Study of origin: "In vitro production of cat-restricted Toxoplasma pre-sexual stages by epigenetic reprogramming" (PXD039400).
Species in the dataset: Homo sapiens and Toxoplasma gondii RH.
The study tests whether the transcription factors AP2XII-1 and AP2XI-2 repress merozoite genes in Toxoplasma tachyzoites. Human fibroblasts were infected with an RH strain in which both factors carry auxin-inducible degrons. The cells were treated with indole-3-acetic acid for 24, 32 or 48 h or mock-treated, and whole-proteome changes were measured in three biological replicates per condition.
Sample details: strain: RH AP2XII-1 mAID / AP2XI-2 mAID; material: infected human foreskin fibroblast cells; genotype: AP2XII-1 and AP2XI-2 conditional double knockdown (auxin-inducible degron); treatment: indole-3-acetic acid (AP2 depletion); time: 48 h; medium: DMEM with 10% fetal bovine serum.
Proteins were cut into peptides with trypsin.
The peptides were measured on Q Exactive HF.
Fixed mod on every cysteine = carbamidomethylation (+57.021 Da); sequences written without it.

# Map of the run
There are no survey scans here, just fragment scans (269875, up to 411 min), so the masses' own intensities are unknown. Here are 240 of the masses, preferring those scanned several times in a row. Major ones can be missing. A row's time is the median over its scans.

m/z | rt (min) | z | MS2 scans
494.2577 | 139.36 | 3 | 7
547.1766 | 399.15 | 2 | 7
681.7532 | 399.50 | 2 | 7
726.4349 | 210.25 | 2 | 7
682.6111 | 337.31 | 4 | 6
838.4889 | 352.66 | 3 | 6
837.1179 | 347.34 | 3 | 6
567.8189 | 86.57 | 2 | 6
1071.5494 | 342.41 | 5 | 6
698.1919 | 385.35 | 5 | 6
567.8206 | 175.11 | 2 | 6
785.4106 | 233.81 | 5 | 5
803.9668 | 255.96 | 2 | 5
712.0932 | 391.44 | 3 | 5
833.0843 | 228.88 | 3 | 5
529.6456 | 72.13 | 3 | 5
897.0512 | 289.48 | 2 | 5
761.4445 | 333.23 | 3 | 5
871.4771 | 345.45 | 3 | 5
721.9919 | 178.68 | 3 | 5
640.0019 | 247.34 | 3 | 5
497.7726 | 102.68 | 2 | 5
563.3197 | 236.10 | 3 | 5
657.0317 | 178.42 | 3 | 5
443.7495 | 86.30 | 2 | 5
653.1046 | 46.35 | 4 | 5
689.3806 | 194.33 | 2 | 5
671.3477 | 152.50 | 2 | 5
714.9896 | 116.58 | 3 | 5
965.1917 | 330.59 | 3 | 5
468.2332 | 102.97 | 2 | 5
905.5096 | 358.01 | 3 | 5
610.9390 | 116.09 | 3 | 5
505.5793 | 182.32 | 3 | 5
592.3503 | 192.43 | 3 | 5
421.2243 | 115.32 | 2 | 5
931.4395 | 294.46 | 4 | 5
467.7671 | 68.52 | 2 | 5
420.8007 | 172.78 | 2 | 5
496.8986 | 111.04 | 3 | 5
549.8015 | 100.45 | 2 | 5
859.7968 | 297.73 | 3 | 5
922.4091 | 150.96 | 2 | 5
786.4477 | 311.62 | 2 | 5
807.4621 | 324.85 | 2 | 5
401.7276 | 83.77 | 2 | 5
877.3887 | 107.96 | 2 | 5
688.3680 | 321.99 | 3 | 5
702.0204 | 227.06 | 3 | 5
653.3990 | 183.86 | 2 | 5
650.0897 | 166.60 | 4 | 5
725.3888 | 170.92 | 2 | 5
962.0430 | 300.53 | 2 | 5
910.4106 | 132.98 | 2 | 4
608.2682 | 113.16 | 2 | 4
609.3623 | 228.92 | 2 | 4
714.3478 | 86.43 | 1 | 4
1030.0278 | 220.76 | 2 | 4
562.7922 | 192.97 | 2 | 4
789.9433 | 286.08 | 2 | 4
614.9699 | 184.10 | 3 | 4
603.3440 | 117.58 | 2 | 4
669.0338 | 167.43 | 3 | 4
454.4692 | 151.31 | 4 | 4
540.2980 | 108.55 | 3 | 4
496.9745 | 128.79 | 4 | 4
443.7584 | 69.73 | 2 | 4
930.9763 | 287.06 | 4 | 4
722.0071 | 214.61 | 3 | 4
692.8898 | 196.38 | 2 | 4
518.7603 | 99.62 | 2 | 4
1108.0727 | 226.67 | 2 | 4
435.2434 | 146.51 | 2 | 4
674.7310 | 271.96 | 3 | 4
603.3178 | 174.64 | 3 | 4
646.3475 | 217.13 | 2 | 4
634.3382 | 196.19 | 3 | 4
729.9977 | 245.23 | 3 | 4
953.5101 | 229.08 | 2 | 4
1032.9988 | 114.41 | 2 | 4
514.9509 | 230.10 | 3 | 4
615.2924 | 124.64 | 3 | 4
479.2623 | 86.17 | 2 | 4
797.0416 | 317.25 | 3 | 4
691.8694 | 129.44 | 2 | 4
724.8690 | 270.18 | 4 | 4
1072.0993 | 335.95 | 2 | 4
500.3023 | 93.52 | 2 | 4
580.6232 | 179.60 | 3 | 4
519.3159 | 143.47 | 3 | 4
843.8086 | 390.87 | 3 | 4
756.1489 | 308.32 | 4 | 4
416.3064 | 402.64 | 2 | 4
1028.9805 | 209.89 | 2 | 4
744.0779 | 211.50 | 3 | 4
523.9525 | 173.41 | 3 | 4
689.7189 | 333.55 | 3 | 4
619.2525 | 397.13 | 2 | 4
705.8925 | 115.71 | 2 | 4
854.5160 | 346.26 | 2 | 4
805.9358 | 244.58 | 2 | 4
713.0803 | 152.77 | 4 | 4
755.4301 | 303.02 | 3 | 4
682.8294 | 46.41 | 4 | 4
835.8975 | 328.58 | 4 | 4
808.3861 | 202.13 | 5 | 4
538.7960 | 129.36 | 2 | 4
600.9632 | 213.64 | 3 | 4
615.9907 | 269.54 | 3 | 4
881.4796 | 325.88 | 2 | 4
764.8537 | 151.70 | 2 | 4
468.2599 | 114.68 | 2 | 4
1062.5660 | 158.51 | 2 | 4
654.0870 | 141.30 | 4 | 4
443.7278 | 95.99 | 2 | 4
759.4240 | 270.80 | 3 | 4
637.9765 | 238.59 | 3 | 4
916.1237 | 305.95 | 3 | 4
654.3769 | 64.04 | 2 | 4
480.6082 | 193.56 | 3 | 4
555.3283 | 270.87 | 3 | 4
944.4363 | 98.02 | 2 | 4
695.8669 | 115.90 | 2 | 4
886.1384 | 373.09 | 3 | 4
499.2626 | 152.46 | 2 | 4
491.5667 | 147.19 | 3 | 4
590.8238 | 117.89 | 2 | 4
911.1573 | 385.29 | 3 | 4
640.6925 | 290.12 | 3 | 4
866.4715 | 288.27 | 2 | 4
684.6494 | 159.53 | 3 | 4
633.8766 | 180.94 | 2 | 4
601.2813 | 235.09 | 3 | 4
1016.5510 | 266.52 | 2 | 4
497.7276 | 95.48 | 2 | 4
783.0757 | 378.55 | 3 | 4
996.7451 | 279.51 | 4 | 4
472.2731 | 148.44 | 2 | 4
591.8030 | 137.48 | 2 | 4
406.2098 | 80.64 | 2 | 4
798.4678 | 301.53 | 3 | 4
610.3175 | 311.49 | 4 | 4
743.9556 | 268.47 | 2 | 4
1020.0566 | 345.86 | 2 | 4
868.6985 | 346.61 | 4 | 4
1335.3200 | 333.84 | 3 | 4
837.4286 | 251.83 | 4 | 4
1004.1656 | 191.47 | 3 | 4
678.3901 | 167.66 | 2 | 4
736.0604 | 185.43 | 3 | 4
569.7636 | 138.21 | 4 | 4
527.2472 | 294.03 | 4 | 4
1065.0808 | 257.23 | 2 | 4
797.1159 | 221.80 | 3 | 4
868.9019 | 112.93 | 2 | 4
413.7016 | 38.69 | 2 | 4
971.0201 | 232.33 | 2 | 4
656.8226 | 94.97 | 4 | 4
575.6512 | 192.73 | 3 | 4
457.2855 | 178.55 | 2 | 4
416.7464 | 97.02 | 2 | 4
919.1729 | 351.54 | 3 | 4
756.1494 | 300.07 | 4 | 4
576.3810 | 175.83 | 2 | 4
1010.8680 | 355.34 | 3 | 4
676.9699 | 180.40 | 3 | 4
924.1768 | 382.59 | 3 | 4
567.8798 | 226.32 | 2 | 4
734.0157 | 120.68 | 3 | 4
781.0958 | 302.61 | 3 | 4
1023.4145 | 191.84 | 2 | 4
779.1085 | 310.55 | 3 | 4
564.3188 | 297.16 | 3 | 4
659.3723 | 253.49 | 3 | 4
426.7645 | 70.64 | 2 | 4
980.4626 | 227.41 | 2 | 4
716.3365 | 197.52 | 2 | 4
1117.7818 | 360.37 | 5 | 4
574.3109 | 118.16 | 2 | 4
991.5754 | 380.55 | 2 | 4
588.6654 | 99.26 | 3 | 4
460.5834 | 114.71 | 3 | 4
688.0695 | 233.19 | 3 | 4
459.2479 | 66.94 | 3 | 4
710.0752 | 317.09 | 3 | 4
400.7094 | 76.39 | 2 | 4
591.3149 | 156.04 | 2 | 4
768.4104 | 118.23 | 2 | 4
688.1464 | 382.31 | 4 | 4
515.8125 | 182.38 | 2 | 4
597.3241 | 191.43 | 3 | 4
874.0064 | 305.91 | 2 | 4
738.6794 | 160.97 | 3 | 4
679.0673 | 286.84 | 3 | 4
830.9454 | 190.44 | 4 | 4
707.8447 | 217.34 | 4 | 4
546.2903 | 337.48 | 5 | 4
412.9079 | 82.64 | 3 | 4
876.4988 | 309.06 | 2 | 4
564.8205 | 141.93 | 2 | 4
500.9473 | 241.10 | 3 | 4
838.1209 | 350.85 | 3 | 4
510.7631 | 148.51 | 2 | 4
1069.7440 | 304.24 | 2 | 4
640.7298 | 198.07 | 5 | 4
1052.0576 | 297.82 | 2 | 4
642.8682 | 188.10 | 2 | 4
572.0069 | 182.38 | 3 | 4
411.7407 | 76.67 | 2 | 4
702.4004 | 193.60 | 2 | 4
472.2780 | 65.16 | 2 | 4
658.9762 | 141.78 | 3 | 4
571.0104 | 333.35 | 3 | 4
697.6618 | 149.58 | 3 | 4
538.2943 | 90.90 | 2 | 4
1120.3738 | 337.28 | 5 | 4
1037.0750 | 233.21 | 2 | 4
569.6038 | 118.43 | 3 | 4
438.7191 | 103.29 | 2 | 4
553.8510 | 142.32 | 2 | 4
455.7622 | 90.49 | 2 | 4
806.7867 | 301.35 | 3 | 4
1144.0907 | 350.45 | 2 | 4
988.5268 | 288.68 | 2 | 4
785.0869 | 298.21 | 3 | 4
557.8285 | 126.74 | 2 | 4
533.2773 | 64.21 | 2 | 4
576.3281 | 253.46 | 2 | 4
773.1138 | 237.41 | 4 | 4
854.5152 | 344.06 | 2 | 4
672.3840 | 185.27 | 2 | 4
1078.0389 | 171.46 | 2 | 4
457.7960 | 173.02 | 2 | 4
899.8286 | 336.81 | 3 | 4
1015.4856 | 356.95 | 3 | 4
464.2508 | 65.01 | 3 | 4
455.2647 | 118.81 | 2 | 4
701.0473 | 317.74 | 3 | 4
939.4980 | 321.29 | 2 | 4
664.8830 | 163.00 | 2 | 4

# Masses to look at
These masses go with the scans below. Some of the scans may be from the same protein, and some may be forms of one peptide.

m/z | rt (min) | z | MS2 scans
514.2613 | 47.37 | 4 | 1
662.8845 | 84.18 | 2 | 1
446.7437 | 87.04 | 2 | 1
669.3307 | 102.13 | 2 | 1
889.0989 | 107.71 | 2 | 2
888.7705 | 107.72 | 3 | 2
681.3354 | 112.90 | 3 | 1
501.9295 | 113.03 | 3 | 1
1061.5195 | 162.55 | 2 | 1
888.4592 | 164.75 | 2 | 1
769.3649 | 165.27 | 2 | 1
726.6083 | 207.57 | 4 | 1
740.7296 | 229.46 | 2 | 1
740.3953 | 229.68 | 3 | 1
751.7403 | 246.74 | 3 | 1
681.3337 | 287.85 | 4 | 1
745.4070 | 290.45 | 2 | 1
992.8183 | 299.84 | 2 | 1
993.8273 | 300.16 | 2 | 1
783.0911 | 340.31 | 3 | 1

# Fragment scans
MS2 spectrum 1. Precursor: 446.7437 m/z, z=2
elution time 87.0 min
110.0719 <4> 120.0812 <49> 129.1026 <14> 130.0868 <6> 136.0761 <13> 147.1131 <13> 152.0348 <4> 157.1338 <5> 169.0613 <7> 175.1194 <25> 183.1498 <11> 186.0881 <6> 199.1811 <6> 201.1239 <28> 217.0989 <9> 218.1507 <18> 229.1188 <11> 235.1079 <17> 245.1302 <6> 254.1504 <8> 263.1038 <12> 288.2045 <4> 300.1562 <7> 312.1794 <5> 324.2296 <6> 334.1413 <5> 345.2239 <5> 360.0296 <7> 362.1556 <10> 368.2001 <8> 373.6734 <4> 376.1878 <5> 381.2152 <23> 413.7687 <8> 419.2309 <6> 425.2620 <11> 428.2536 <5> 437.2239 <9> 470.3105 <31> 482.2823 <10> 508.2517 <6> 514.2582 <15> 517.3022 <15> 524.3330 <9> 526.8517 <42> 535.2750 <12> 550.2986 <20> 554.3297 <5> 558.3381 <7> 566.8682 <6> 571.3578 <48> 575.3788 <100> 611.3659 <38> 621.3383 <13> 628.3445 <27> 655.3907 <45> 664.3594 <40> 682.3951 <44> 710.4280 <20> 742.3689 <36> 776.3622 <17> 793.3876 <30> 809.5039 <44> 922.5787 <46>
Fragment assignments: none made
Best candidate: no reliable match

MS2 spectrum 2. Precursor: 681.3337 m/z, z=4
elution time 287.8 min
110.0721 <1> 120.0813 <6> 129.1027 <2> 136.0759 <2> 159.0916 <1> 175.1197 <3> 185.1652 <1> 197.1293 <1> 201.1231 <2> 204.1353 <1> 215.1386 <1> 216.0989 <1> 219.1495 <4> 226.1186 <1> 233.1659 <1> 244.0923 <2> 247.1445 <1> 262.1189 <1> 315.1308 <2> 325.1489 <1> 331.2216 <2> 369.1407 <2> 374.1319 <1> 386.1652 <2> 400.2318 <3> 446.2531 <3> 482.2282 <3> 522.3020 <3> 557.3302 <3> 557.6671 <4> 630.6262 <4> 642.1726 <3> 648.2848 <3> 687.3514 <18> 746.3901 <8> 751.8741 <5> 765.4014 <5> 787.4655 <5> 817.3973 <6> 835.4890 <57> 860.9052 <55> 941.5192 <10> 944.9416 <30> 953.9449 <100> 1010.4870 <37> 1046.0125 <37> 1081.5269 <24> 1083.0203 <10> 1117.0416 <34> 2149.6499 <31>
Fragment assignments: y1 +R 175.12, y2 +R 331.22, y3 +D 446.25, y11²⁺ 687.35, y12²⁺ +E 751.87, y13²⁺ +M 817.40, y15²⁺ +WS 953.94, y16²⁺ +I 1010.49, y17²⁺ +A 1046.01, y19²⁺ +AA 1117.04, b2 +VF 247.14, b15²⁺ 860.91, b19²⁺ 1081.53, y15-H2O²⁺ 944.94, a2 219.15, int VT 201.12, int NE-CO 216.10, int NE 244.09, int FN 262.12, int NEA 315.13, imm H 110.07, imm F 120.08, imm Y 136.08, imm W 159.09
Best candidate: VFNEAAAIWSMEHYAQLVTDDRR - 0.99
From: WD domain, G-beta repeat-containing protein (BN1205_025480, A0A0F7V0F5, Toxoplasma gondii)

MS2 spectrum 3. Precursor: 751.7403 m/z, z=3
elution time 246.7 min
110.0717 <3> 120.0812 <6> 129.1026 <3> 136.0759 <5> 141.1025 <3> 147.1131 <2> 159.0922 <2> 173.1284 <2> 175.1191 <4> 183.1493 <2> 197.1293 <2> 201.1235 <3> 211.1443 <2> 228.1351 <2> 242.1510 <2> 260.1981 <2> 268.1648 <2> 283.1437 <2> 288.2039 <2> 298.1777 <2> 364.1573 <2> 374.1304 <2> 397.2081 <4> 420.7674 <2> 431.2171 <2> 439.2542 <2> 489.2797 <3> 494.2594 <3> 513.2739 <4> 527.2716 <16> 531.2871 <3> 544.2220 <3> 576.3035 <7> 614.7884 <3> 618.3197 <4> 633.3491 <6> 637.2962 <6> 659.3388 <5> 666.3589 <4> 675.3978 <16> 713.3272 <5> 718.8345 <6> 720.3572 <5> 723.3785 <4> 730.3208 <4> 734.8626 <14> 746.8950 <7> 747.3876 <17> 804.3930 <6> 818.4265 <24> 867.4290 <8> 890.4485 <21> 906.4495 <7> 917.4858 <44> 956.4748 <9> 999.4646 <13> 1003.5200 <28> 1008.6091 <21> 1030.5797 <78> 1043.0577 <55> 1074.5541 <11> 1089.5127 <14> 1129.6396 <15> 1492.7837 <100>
Fragment assignments: y1 +R 175.12, y6 747.39, y7 +A 818.43, y8 +V 917.49, y9 +L 1030.58, y10 +V 1129.64, y13 +PEH 1492.78, y13²⁺ 746.90, y19²⁺ 1043.06, a2 141.10, int PV 197.13, int PGI 268.16, int PGIE 397.21, int IEPV 439.25, int PPGIE 494.26, imm H 110.07
Best candidate: APPGIEPVPEHVLVAMQAIER - 0.90
From: Putative transmembrane protein (BN1205_035155, V4ZEE2, Toxoplasma gondii)

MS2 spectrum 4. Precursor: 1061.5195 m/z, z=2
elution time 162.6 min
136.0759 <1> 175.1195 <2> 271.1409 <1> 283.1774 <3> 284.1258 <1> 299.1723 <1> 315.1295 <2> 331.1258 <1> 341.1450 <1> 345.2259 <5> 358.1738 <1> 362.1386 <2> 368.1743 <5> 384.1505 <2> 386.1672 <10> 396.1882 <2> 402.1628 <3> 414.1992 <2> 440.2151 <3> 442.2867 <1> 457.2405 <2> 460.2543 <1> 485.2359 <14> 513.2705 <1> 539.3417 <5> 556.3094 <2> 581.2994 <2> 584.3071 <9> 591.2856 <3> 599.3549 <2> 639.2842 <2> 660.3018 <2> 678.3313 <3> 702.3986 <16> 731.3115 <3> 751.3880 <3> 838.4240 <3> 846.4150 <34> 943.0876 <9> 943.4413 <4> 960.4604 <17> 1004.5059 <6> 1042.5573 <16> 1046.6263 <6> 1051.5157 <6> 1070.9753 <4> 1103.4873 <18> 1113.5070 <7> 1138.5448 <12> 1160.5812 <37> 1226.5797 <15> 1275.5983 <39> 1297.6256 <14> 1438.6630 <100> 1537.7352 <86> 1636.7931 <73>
Fragment assignments: y1 +R 175.12, y3 +AV 345.23, y4 +D 460.25, y5 +M 591.29, y6 +S 678.33, y8 +PA 846.42, y9 +N 960.46, y11 +VT 1160.58, y13 +YD 1438.66, y14 +V 1537.74, y15 +V 1636.79, b4 315.13, b5 +A 386.17, b6 +V 485.24, b7 +V 584.31, b10-H2O 943.44, a5 358.17, a6 457.24, a7 556.31, int AAGA 271.14, int AGAV 299.17, imm Y 136.08
Best candidate: DAAGAVVVYDVTNPASMDAVR isolated at M+1 - 0.99
From: GTP-binding protein, putative (BN1205_040720, A0A0F7UNX5, Toxoplasma gondii)

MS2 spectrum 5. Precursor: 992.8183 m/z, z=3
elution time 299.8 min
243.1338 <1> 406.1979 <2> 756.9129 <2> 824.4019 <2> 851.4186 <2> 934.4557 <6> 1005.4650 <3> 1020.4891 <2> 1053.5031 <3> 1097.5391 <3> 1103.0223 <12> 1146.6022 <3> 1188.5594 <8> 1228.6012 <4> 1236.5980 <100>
Fragment assignments: y8 934.46, y14²⁺ 824.40, y19²⁺ 1103.02, y22²⁺ +PGI 1236.60, b2 +EL 243.13, b3 +Y 406.20
Best candidate: ELYVPGIVEAEEEVERAEPGSEELFR - 0.90
From: Putative transmembrane protein (BN1205_035155, V4ZEE2, Toxoplasma gondii)

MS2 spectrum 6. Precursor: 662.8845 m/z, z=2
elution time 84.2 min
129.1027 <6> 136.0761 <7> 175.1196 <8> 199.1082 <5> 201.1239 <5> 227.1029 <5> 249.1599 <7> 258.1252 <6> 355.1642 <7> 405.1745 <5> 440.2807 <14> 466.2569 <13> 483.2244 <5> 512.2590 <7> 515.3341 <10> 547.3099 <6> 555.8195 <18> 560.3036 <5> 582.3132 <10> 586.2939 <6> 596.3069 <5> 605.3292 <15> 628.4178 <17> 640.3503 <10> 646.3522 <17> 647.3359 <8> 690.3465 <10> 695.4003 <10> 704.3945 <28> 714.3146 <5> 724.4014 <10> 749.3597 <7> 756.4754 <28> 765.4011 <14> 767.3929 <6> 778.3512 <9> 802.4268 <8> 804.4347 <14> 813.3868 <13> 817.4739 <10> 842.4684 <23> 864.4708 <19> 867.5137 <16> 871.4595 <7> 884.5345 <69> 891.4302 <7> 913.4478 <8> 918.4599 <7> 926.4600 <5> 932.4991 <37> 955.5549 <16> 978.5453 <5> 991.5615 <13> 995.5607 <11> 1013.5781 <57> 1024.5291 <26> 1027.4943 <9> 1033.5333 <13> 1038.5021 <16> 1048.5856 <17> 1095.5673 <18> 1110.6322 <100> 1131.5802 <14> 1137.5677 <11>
Fragment assignments: y1 +R 175.12, y4 +QIV 515.33, y5 +L 628.42, y6 +Q 756.48, y7 +Q 884.53, y8 +E 1013.58, y9 +P 1110.63, y9²⁺ 555.82, y7-NH3 867.51, y8-H2O 995.56, y9-NH3²⁺ 547.31, int PEQ 355.16, int PEQQ 483.22, int PEQQL 596.31
Best candidate: LTPEQQLQIVR - 0.99
From: Putative transmembrane protein (BN1205_035155, V4ZEE2, Toxoplasma gondii)

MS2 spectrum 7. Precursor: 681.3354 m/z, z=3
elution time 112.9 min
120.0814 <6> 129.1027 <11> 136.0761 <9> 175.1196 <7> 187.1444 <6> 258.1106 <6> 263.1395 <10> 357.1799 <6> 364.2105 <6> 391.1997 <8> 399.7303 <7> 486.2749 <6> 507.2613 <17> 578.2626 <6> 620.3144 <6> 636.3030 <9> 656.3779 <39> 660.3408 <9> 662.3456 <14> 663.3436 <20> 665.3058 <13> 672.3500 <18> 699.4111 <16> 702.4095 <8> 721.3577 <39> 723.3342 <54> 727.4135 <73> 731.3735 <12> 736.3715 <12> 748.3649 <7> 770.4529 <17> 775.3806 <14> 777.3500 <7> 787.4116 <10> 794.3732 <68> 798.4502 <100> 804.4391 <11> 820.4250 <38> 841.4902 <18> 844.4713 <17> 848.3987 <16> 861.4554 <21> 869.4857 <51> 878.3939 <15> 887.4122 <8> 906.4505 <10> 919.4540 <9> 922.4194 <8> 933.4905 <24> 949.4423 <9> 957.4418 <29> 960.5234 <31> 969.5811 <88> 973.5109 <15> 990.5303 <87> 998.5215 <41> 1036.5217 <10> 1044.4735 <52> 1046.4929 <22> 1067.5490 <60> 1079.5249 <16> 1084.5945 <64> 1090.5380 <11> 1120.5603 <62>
Fragment assignments: y4 507.26, y5 +E 636.30, y6 +S 723.33, y7 +A 794.37, y8 +Y 957.44, y9 +S 1044.47, b4 486.27, b6 +LG 656.38, b7 +A 727.41, b7²⁺ 364.21, b8 +A 798.45, b8²⁺ 399.73, b9 +A 869.49, b10 +E 998.52, b13²⁺ +SYA 660.34, y1-H2O 129.10, y7-NH3 777.35, y10-H2O²⁺ 578.26, b2-NH3²⁺ 120.08, b11-H2O 1067.55, a8 770.45, a9 841.49, imm Y 136.08
Best candidate: RVETLGAAAESYASEMQTK - 0.99
From: Uncharacterized protein (TGRH88_011850, A0A7J6K9U8, Toxoplasma gondii)

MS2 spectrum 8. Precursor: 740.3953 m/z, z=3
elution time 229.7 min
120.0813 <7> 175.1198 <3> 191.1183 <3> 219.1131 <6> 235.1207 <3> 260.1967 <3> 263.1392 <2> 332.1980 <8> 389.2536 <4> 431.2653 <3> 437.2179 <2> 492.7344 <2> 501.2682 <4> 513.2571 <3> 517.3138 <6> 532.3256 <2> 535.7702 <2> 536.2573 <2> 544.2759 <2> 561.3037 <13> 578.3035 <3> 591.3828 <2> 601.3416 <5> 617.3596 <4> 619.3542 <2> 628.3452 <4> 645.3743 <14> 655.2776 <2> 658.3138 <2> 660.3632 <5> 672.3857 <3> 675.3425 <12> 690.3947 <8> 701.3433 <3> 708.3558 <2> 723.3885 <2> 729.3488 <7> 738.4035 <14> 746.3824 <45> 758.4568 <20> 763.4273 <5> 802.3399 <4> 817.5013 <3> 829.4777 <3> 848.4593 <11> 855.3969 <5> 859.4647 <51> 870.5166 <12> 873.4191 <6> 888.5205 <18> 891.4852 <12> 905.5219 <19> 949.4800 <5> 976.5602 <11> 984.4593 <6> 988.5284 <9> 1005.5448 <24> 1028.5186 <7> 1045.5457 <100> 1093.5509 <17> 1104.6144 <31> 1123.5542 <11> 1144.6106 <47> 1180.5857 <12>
Fragment assignments: y1 +R 175.12, y3 +TI 389.25, y4 +Q 517.31, y5 +Q 645.37, y6 +L 758.46, y7 +F 905.52, y8 +A 976.56, y10 +GA 1104.61, b4 536.26, b6 +HE 802.34, y5-NH3 628.35, b8-H2O 984.46, b8-H2O²⁺ 492.73, imm F 120.08
Best candidate: FPQYHEVTIGAAFLQQTIR - 0.99
From: GTP-binding protein, putative (BN1205_040720, A0A0F7UNX5, Toxoplasma gondii)
Probably co-isolated: VVPHVLATAFSSGTTSVWDLK [z=3] - y2 260.20, b5 532.33, y4 561.30, b8 817.50, y7 848.46, y11 1180.59

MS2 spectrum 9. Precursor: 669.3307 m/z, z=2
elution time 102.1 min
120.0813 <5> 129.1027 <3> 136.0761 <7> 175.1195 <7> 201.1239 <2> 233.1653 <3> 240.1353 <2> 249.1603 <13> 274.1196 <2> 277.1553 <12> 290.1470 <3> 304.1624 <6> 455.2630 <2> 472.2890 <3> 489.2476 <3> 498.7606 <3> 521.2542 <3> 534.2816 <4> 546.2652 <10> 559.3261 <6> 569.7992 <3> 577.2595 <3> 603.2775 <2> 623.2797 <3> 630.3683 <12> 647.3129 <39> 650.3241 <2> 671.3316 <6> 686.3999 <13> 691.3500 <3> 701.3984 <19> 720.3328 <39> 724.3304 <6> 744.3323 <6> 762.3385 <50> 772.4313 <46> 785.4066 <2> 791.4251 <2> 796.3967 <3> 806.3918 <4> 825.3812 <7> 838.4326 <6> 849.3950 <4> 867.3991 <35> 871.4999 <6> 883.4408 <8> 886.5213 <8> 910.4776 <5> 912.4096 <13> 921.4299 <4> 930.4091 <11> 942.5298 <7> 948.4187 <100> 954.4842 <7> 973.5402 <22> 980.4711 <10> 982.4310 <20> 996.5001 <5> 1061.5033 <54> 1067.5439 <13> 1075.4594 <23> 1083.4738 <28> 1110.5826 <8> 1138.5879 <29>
Fragment assignments: y1 +R 175.12, y2 +E 304.16, y4 +GQ 489.25, y5 +G 546.27, y6 +T 647.31, y7 +D 762.34, y8 +W 948.42, y9 +I 1061.50, b2 +LY 277.16, b5 +IWD 691.35, y7-H2O 744.33, y8-H2O 930.41, a2 249.16, imm Y 136.08
Best candidate: LYIWDTGGQER - 0.99
From: GTP-binding protein, putative (BN1205_040720, A0A0F7UNX5, Toxoplasma gondii)
Probably co-isolated: LFYSTFATDDR [z=2] - y2 290.15, y5 577.26, y6 724.33, y7 825.38, y8 912.41

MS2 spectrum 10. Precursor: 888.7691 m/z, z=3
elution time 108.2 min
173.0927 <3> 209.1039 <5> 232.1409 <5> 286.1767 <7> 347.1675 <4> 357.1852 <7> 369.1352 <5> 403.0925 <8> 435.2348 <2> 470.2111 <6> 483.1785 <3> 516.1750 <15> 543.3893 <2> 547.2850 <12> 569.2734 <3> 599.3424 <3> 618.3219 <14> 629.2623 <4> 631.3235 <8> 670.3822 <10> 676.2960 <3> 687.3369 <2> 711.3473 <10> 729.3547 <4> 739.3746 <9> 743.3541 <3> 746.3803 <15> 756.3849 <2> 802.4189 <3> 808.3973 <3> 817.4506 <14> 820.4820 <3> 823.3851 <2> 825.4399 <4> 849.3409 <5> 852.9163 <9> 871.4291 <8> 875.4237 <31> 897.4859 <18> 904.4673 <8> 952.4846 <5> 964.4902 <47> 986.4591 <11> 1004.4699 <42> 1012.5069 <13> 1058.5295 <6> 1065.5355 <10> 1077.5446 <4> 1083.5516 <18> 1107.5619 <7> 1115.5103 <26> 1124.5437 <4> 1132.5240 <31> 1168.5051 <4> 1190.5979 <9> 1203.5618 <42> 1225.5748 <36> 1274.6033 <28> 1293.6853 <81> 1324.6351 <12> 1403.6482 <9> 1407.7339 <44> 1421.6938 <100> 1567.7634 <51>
Fragment assignments: y2 +GR 232.14, y3 +D 347.17, y5 +SI 547.29, y6 +A 618.32, y7 +Q 746.38, y8 +E 875.42, y9 +E 1004.47, y10 +Q 1132.52, y11 +A 1203.56, y12 +A 1274.60, y13 +E 1403.65, b5 599.34, b6 +A 670.38, b7 +F 817.45, b8 +S 904.47, b11 +TAN 1190.60, b12²⁺ +A 631.32, y7-NH3 729.35, y9-H2O 986.46, y10-NH3 1115.51, b13-NH3²⁺ 687.34
Best candidate: KVEELAFSTANAEAAQEEQASIDGR - 0.99
From: Uncharacterized protein (TGRH88_011850, A0A7J6K9U8, Toxoplasma gondii)
Probably co-isolated: TALAPVCTPQGLVYCK [z=2] - b2 173.09, b3 286.18, y3 470.21, y4 569.27, y8 964.49, y9 1065.54, y10 1225.57, y11 1324.64, y12 1421.69

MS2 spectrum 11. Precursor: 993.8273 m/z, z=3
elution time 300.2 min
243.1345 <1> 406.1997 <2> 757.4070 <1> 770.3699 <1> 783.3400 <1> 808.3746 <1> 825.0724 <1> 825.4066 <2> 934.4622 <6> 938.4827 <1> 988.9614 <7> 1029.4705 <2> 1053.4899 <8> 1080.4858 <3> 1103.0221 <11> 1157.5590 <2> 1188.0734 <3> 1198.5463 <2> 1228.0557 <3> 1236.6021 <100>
Fragment assignments: y8 934.46, y17²⁺ 988.96, y18²⁺ +E 1053.49, y19²⁺ +V 1103.02, y21²⁺ +GI 1188.07, y22²⁺ +P 1236.60, b2 +EL 243.13, b3 +Y 406.20
Best candidate: ELYVPGIVEAEEEVERAEPGSEELFR isolated at M+3 - 0.90
From: Putative transmembrane protein (BN1205_035155, V4ZEE2, Toxoplasma gondii)

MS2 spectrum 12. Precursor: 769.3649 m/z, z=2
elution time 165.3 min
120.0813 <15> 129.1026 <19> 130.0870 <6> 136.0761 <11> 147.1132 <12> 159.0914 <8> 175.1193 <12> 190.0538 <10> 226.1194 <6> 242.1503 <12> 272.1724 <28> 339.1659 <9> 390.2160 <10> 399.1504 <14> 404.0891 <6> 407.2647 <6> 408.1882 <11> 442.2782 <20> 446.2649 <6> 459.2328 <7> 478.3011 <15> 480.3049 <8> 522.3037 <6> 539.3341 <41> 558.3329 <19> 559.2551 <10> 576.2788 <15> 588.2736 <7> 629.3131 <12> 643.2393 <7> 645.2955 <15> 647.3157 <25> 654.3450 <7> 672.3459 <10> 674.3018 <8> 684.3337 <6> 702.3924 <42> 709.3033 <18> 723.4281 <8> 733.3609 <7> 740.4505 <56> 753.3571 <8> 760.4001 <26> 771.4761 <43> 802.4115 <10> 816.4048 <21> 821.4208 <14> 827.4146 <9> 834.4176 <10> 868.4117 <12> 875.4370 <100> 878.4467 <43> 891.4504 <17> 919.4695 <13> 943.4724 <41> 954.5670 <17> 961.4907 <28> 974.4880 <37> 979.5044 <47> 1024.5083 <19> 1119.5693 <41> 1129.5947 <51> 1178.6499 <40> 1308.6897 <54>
Fragment assignments: y1 +K 147.11, y3 +GW 390.22, y5 +GE 576.28, y6 +A 647.32, y7 +L 760.40, y9 +VD 974.49, y1-H2O 129.10, y1-NH3 130.09, y5-NH3 559.26, b4-H2O 399.15, b6-H2O 645.30, int LAG 242.15, imm F 120.08, imm W 159.09
Best candidate: ETADFVDLAGEGWK - 0.99
From: Uncharacterized protein (BN1205_020290, V5BLF5, Toxoplasma gondii)

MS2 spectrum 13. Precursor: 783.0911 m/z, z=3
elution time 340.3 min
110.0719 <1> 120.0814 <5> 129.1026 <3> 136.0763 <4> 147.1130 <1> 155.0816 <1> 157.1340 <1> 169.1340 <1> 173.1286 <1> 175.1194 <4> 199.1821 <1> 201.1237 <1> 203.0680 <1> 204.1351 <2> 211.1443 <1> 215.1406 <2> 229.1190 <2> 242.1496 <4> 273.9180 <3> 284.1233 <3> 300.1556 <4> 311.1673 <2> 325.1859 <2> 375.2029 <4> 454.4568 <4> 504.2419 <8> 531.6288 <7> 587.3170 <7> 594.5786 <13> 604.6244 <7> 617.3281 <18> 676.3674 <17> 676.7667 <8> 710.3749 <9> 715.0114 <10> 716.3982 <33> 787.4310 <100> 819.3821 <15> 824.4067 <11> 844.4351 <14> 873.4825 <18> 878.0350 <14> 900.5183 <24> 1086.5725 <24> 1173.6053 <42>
Fragment assignments: y1 +R 175.12, y3 +AE 375.20, y4 +E 504.24, y5 +L 617.33, y6 +V 716.40, y7 +A 787.43, y8 +I 900.52, y10 +DA 1086.57, y11 +S 1173.61, y11²⁺ 587.32, b3 +LAG 242.15, b7 676.37, y5-H2O²⁺ 300.16, a2 157.13, int SD 203.07, imm Y 136.08
Best candidate: LAGATYVLGTQVSDAIAVLEAER - 0.99
From: Iron only hydrogenase large subunit, C-termin al domain-containing protein (BN1205_102670, B9QJB7, Toxoplasma gondii)

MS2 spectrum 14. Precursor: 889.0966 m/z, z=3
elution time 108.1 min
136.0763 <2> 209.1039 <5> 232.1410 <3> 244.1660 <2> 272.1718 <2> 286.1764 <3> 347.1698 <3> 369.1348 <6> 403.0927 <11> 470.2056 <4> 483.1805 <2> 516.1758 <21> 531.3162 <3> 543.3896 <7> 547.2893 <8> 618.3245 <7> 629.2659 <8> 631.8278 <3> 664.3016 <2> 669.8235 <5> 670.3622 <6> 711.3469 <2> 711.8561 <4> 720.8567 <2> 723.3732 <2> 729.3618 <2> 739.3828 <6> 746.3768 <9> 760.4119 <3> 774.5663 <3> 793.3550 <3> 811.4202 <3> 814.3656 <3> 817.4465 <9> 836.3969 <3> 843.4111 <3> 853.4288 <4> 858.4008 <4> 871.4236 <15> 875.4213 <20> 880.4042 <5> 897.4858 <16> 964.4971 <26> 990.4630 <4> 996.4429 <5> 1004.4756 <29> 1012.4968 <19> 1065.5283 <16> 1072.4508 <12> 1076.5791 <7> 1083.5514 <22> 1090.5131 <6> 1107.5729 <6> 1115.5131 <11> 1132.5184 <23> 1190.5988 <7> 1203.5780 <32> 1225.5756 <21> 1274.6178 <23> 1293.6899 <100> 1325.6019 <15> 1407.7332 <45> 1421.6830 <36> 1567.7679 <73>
Fragment assignments: y2 +GR 232.14, y3 +D 347.17, y5 +SI 547.29, y6 +A 618.32, y7 +Q 746.38, y8 +E 875.42, y9 +E 1004.48, y10 +Q 1132.52, y11 +A 1203.58, y12 +A 1274.62, b7 817.45, b10 +STA 1076.58, b11 +N 1190.60, y7-NH3 729.36, y8-NH3 858.40, y10-NH3 1115.51
Best candidate: KVEELAFSTANAEAAQEEQASIDGR isolated at M+1 - 0.70; KVEELAFSTAN[+0.9840]AEAAQEEQASIDGR - 0.30
From: Uncharacterized protein (TGRH88_011850, A0A7J6K9U8, Toxoplasma gondii)

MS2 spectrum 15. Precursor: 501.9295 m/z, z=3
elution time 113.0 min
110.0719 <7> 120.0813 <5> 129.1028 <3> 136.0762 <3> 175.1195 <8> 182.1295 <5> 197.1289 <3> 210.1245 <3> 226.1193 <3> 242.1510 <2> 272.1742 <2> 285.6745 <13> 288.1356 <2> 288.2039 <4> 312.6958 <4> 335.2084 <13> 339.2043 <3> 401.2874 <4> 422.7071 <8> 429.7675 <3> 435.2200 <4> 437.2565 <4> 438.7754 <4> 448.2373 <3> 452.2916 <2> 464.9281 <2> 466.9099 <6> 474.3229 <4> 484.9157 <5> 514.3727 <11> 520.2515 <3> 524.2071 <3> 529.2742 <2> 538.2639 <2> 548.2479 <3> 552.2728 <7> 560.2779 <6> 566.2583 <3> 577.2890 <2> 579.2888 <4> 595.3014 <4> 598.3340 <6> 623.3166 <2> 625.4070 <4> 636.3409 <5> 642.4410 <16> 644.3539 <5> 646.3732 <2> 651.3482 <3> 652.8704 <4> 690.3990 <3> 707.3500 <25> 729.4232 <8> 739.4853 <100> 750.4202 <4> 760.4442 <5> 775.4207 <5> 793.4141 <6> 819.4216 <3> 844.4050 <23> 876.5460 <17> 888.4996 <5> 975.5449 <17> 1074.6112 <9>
Fragment assignments: y1 +R 175.12, y4 +EQQ 560.28, y5 +F 707.35, y6 +H 844.41, y6²⁺ 422.71, b2 +QI 242.15, b5-H2O 529.27, imm H 110.07, imm F 120.08
Best candidate: QIASFIHFEQQR - 0.90
From: Inhibitor of growth protein (TGVEG_208200, A0A125YX66, Toxoplasma gondii)

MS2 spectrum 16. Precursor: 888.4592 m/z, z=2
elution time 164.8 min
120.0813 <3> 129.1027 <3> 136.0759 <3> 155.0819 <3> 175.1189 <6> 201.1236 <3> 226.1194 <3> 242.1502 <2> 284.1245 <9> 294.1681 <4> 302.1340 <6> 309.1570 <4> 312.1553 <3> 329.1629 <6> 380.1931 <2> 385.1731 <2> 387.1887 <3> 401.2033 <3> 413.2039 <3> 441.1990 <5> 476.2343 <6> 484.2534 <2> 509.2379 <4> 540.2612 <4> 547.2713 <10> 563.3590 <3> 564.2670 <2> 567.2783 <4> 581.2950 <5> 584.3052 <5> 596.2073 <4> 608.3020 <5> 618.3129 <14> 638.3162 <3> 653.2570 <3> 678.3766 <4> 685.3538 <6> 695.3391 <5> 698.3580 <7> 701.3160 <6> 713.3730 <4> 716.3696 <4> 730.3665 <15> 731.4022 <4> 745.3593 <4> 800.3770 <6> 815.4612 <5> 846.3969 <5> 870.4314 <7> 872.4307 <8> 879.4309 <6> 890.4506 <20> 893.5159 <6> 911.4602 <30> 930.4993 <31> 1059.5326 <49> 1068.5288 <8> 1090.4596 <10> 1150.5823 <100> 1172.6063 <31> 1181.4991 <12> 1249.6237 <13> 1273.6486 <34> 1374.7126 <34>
Fragment assignments: y4 476.23, y5 +A 547.27, y6 +A 618.31, y7 +L 731.40, y9 +AQ 930.50, y10 +E 1059.53, y11 +L 1172.61, y12 +T 1273.65, y13 +T 1374.71, b3 +ATE 302.13, b4 +V 401.20, b7 +TTL 716.37, y1-H2O 129.10, y3-H2O 387.19, y7-H2O 713.37, b2-H2O 155.08, b3-H2O 284.12, b7-H2O 698.36, prec-NH3²⁺ 879.43, int VT 201.12, int QL 242.15
Best candidate: ATEVTTLEAQLAAAEEK isolated at M+1 - 0.99
From: Uncharacterized protein (TGRH88_011850, A0A7J6K9U8, Toxoplasma gondii)

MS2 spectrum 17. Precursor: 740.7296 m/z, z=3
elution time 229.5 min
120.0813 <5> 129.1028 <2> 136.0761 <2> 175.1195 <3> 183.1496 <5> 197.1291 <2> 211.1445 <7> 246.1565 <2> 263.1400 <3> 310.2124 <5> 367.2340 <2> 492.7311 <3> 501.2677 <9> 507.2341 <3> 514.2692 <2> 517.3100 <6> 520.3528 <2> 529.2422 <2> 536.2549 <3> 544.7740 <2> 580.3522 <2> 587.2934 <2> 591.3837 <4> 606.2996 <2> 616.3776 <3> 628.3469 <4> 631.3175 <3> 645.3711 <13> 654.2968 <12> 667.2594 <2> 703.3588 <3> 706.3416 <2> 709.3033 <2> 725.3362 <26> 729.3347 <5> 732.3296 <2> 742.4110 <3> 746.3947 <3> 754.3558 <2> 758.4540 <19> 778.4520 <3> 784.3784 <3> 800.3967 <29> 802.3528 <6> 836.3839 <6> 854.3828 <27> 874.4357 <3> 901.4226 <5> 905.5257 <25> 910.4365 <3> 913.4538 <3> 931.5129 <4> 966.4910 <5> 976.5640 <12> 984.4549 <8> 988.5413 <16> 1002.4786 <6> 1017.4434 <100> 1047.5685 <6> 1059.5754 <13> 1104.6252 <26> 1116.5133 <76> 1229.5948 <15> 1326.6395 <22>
Fragment assignments: y1 +R 175.12, y4 +QTI 517.31, y5 +Q 645.37, y6 +L 758.45, y7 +F 905.53, y8 +A 976.56, y10 +GA 1104.63, b4 536.25, b6 +HE 802.35, b7 +V 901.42, b8 +T 1002.48, b17²⁺ 966.49, y5-NH3 628.35, b8-H2O 984.45, b8-H2O²⁺ 492.73, int YHEV 529.24, int PQYHEV 754.36, imm F 120.08, imm Y 136.08
Best candidate: FPQYHEVTIGAAFLQQTIR isolated at M+1 - 0.99
From: GTP-binding protein, putative (BN1205_040720, A0A0F7UNX5, Toxoplasma gondii)

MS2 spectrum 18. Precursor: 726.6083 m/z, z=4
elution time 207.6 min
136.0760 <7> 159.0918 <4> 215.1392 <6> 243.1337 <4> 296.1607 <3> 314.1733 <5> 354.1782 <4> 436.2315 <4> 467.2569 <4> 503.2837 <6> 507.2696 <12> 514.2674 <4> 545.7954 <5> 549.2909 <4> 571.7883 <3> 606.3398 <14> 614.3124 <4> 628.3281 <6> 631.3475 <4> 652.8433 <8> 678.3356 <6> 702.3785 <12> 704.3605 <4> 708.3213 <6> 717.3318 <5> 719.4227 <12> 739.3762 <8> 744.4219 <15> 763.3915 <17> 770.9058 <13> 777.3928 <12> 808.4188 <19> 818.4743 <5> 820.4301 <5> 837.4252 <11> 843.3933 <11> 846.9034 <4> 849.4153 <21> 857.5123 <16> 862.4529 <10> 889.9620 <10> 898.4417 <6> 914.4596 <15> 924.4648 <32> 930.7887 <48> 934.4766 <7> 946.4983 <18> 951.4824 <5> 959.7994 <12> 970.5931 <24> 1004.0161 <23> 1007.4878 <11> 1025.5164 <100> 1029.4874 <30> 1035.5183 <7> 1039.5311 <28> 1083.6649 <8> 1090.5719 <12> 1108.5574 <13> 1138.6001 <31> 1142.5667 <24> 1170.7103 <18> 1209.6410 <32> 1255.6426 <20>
Fragment assignments: y5 549.29, y6 +E 678.34, y7 +V 777.39, y8 +H 914.46, y9 +D 1029.49, y10 +I 1142.57, y10²⁺ 571.79, y11 +L 1255.64, y11²⁺ 628.33, y15²⁺ 763.39, imm Y 136.08
Best candidate: DGYDYSQHLVSLGGGVLIDHVETTAEK - 0.90
From: Uncharacterized protein (BN1205_020290, V5BLF5, Toxoplasma gondii)

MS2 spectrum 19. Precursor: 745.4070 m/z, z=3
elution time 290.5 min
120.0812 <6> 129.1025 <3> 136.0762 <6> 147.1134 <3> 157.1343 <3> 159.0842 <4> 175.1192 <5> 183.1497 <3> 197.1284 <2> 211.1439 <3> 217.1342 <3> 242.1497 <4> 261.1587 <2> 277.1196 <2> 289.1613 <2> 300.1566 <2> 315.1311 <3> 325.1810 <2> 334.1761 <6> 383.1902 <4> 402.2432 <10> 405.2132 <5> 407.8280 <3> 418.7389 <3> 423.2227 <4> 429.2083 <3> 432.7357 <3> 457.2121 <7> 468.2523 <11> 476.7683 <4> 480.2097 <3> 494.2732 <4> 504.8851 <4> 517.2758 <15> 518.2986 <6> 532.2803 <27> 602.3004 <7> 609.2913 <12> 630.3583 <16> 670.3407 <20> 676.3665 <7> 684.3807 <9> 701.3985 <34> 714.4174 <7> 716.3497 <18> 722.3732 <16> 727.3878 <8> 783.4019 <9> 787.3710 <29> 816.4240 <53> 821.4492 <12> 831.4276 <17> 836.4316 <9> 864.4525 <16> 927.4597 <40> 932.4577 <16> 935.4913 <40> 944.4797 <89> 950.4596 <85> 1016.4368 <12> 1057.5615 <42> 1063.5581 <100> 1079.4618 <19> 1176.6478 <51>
Fragment assignments: y1 +R 175.12, y2 +N 289.16, y3 +I 402.24, y4 +D 517.28, y5 +L 630.36, y6 +A 701.40, y7 +D 816.42, y8 +Q 944.48, y9 +L 1057.56, b4 494.27, b7 +QEL 864.45, b7²⁺ 432.74, b8 +A 935.49, b8²⁺ 468.25, b9 +Q 1063.56, b9²⁺ 532.28, b10 +L 1176.65, y6-NH3 684.38, y8-NH3 927.46, y12-H2O²⁺ 676.37, int QL 242.15, int DAL 300.16, int QDA 315.13
Best candidate: KLHDQELAQLLQDALDINR isolated at M+1 - 0.90
From: 2-oxoglutarate dehydrogenase, mitochondrial (BN1205_103920, A0A125YTY5, Toxoplasma gondii)

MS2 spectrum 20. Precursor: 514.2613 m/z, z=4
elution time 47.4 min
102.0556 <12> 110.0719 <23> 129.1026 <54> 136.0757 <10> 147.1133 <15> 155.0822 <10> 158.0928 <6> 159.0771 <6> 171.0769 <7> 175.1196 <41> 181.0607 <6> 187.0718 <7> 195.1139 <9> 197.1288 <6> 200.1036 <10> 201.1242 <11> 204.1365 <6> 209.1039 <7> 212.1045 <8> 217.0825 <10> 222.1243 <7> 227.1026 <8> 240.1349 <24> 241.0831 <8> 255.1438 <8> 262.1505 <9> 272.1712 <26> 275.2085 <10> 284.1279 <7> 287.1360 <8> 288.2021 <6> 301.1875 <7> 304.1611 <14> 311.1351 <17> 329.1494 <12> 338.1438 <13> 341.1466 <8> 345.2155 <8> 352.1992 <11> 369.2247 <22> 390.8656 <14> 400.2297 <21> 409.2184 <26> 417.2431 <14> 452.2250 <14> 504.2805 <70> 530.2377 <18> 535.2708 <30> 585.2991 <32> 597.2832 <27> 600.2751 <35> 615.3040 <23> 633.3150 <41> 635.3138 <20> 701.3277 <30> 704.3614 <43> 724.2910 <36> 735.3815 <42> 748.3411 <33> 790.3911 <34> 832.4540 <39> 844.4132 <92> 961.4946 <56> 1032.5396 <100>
Fragment assignments: y1 +R 175.12, y2 +E 304.16, y3 +L 417.24, y4 +S 504.28, y5 +E 633.32, y6 +A 704.36, y7 +K 832.45, y8 +E 961.49, y9 +A 1032.54, y10²⁺ +H 585.30, y1-NH3 158.09, y2-NH3 287.14, y5-H2O 615.30, y14-NH3²⁺ 790.39, b2-H2O 240.13, a1 102.06, int AQ 200.10, int SL 201.12, int AH 209.10, int ES 217.08, int EAH 338.14, imm H 110.07
Best candidate: EKEAQVEAHAEKAESLER - 0.98
From: Uncharacterized protein (TGRH88_011850, A0A7J6K9U8, Toxoplasma gondii)

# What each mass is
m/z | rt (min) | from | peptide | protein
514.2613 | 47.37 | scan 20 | EKEAQVEAHAEKAESLER | Uncharacterized protein (A0A7J6K9U8)
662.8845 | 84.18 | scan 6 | LTPEQQLQIVR | Putative transmembrane protein (V4ZEE2)
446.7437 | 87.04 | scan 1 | unknown | -
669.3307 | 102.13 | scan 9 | LYIWDTGGQER | GTP-binding protein, putative (A0A0F7UNX5)
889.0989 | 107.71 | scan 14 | KVEELAFSTANAEAAQEEQASIDGR isolated at M+1 (uncertain) | Uncharacterized protein (A0A7J6K9U8)
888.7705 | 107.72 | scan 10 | KVEELAFSTANAEAAQEEQASIDGR | Uncharacterized protein (A0A7J6K9U8)
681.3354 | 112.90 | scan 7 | RVETLGAAAESYASEMQTK | Uncharacterized protein (A0A7J6K9U8)
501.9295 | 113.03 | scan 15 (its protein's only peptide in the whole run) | QIASFIHFEQQR | Inhibitor of growth protein (A0A125YX66) (rests on one peptide)
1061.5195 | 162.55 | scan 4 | DAAGAVVVYDVTNPASMDAVR isolated at M+1 | GTP-binding protein, putative (A0A0F7UNX5)
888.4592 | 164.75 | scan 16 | ATEVTTLEAQLAAAEEK isolated at M+1 | Uncharacterized protein (A0A7J6K9U8)
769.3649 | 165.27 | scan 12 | ETADFVDLAGEGWK | Uncharacterized protein (V5BLF5)
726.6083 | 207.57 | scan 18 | DGYDYSQHLVSLGGGVLIDHVETTAEK | Uncharacterized protein (V5BLF5)
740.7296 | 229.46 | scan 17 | FPQYHEVTIGAAFLQQTIR isolated at M+1 | GTP-binding protein, putative (A0A0F7UNX5)
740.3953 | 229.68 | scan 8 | FPQYHEVTIGAAFLQQTIR | GTP-binding protein, putative (A0A0F7UNX5)
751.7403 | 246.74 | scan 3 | APPGIEPVPEHVLVAMQAIER | Putative transmembrane protein (V4ZEE2)
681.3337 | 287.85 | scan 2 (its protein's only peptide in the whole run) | VFNEAAAIWSMEHYAQLVTDDRR | WD domain, G-beta repeat-containing protein (A0A0F7V0F5) (rests on one peptide)
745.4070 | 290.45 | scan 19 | KLHDQELAQLLQDALDINR isolated at M+1 | 2-oxoglutarate dehydrogenase, mitochondrial (A0A125YTY5)
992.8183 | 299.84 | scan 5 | ELYVPGIVEAEEEVERAEPGSEELFR | Putative transmembrane protein (V4ZEE2)
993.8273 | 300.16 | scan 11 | ELYVPGIVEAEEEVERAEPGSEELFR isolated at M+3 | Putative transmembrane protein (V4ZEE2)
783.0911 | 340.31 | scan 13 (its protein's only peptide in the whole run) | LAGATYVLGTQVSDAIAVLEAER | Iron only hydrogenase large subunit, C-termin al domain-containing protein (B9QJB7) (rests on one peptide)

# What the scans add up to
- Scans 3, 5, 6 and 11: 3 peptides of Putative transmembrane protein (BN1205_035155, V4ZEE2, Toxoplasma gondii). These scans cover residues 326-336, 359-384 and 428-448 of its 452 residues.
- Scans 4, 8, 9 and 17: 3 peptides of GTP-binding protein, putative (BN1205_040720, A0A0F7UNX5, Toxoplasma gondii). These scans cover residues 62-80, 90-100 and 111-131 of its 228 residues.
- Scans 7, 10, 14, 16 and 20: 4 peptides of Uncharacterized protein (TGRH88_011850, A0A7J6K9U8, Toxoplasma gondii). These scans cover residues 329-347, 417-433, 443-460 and 1041-1065 of its 1332 residues.
- Scans 12 and 18: 2 peptides of Uncharacterized protein (BN1205_020290, V5BLF5, Toxoplasma gondii). These scans cover residues 200-226 and 620-633 of its 703 residues.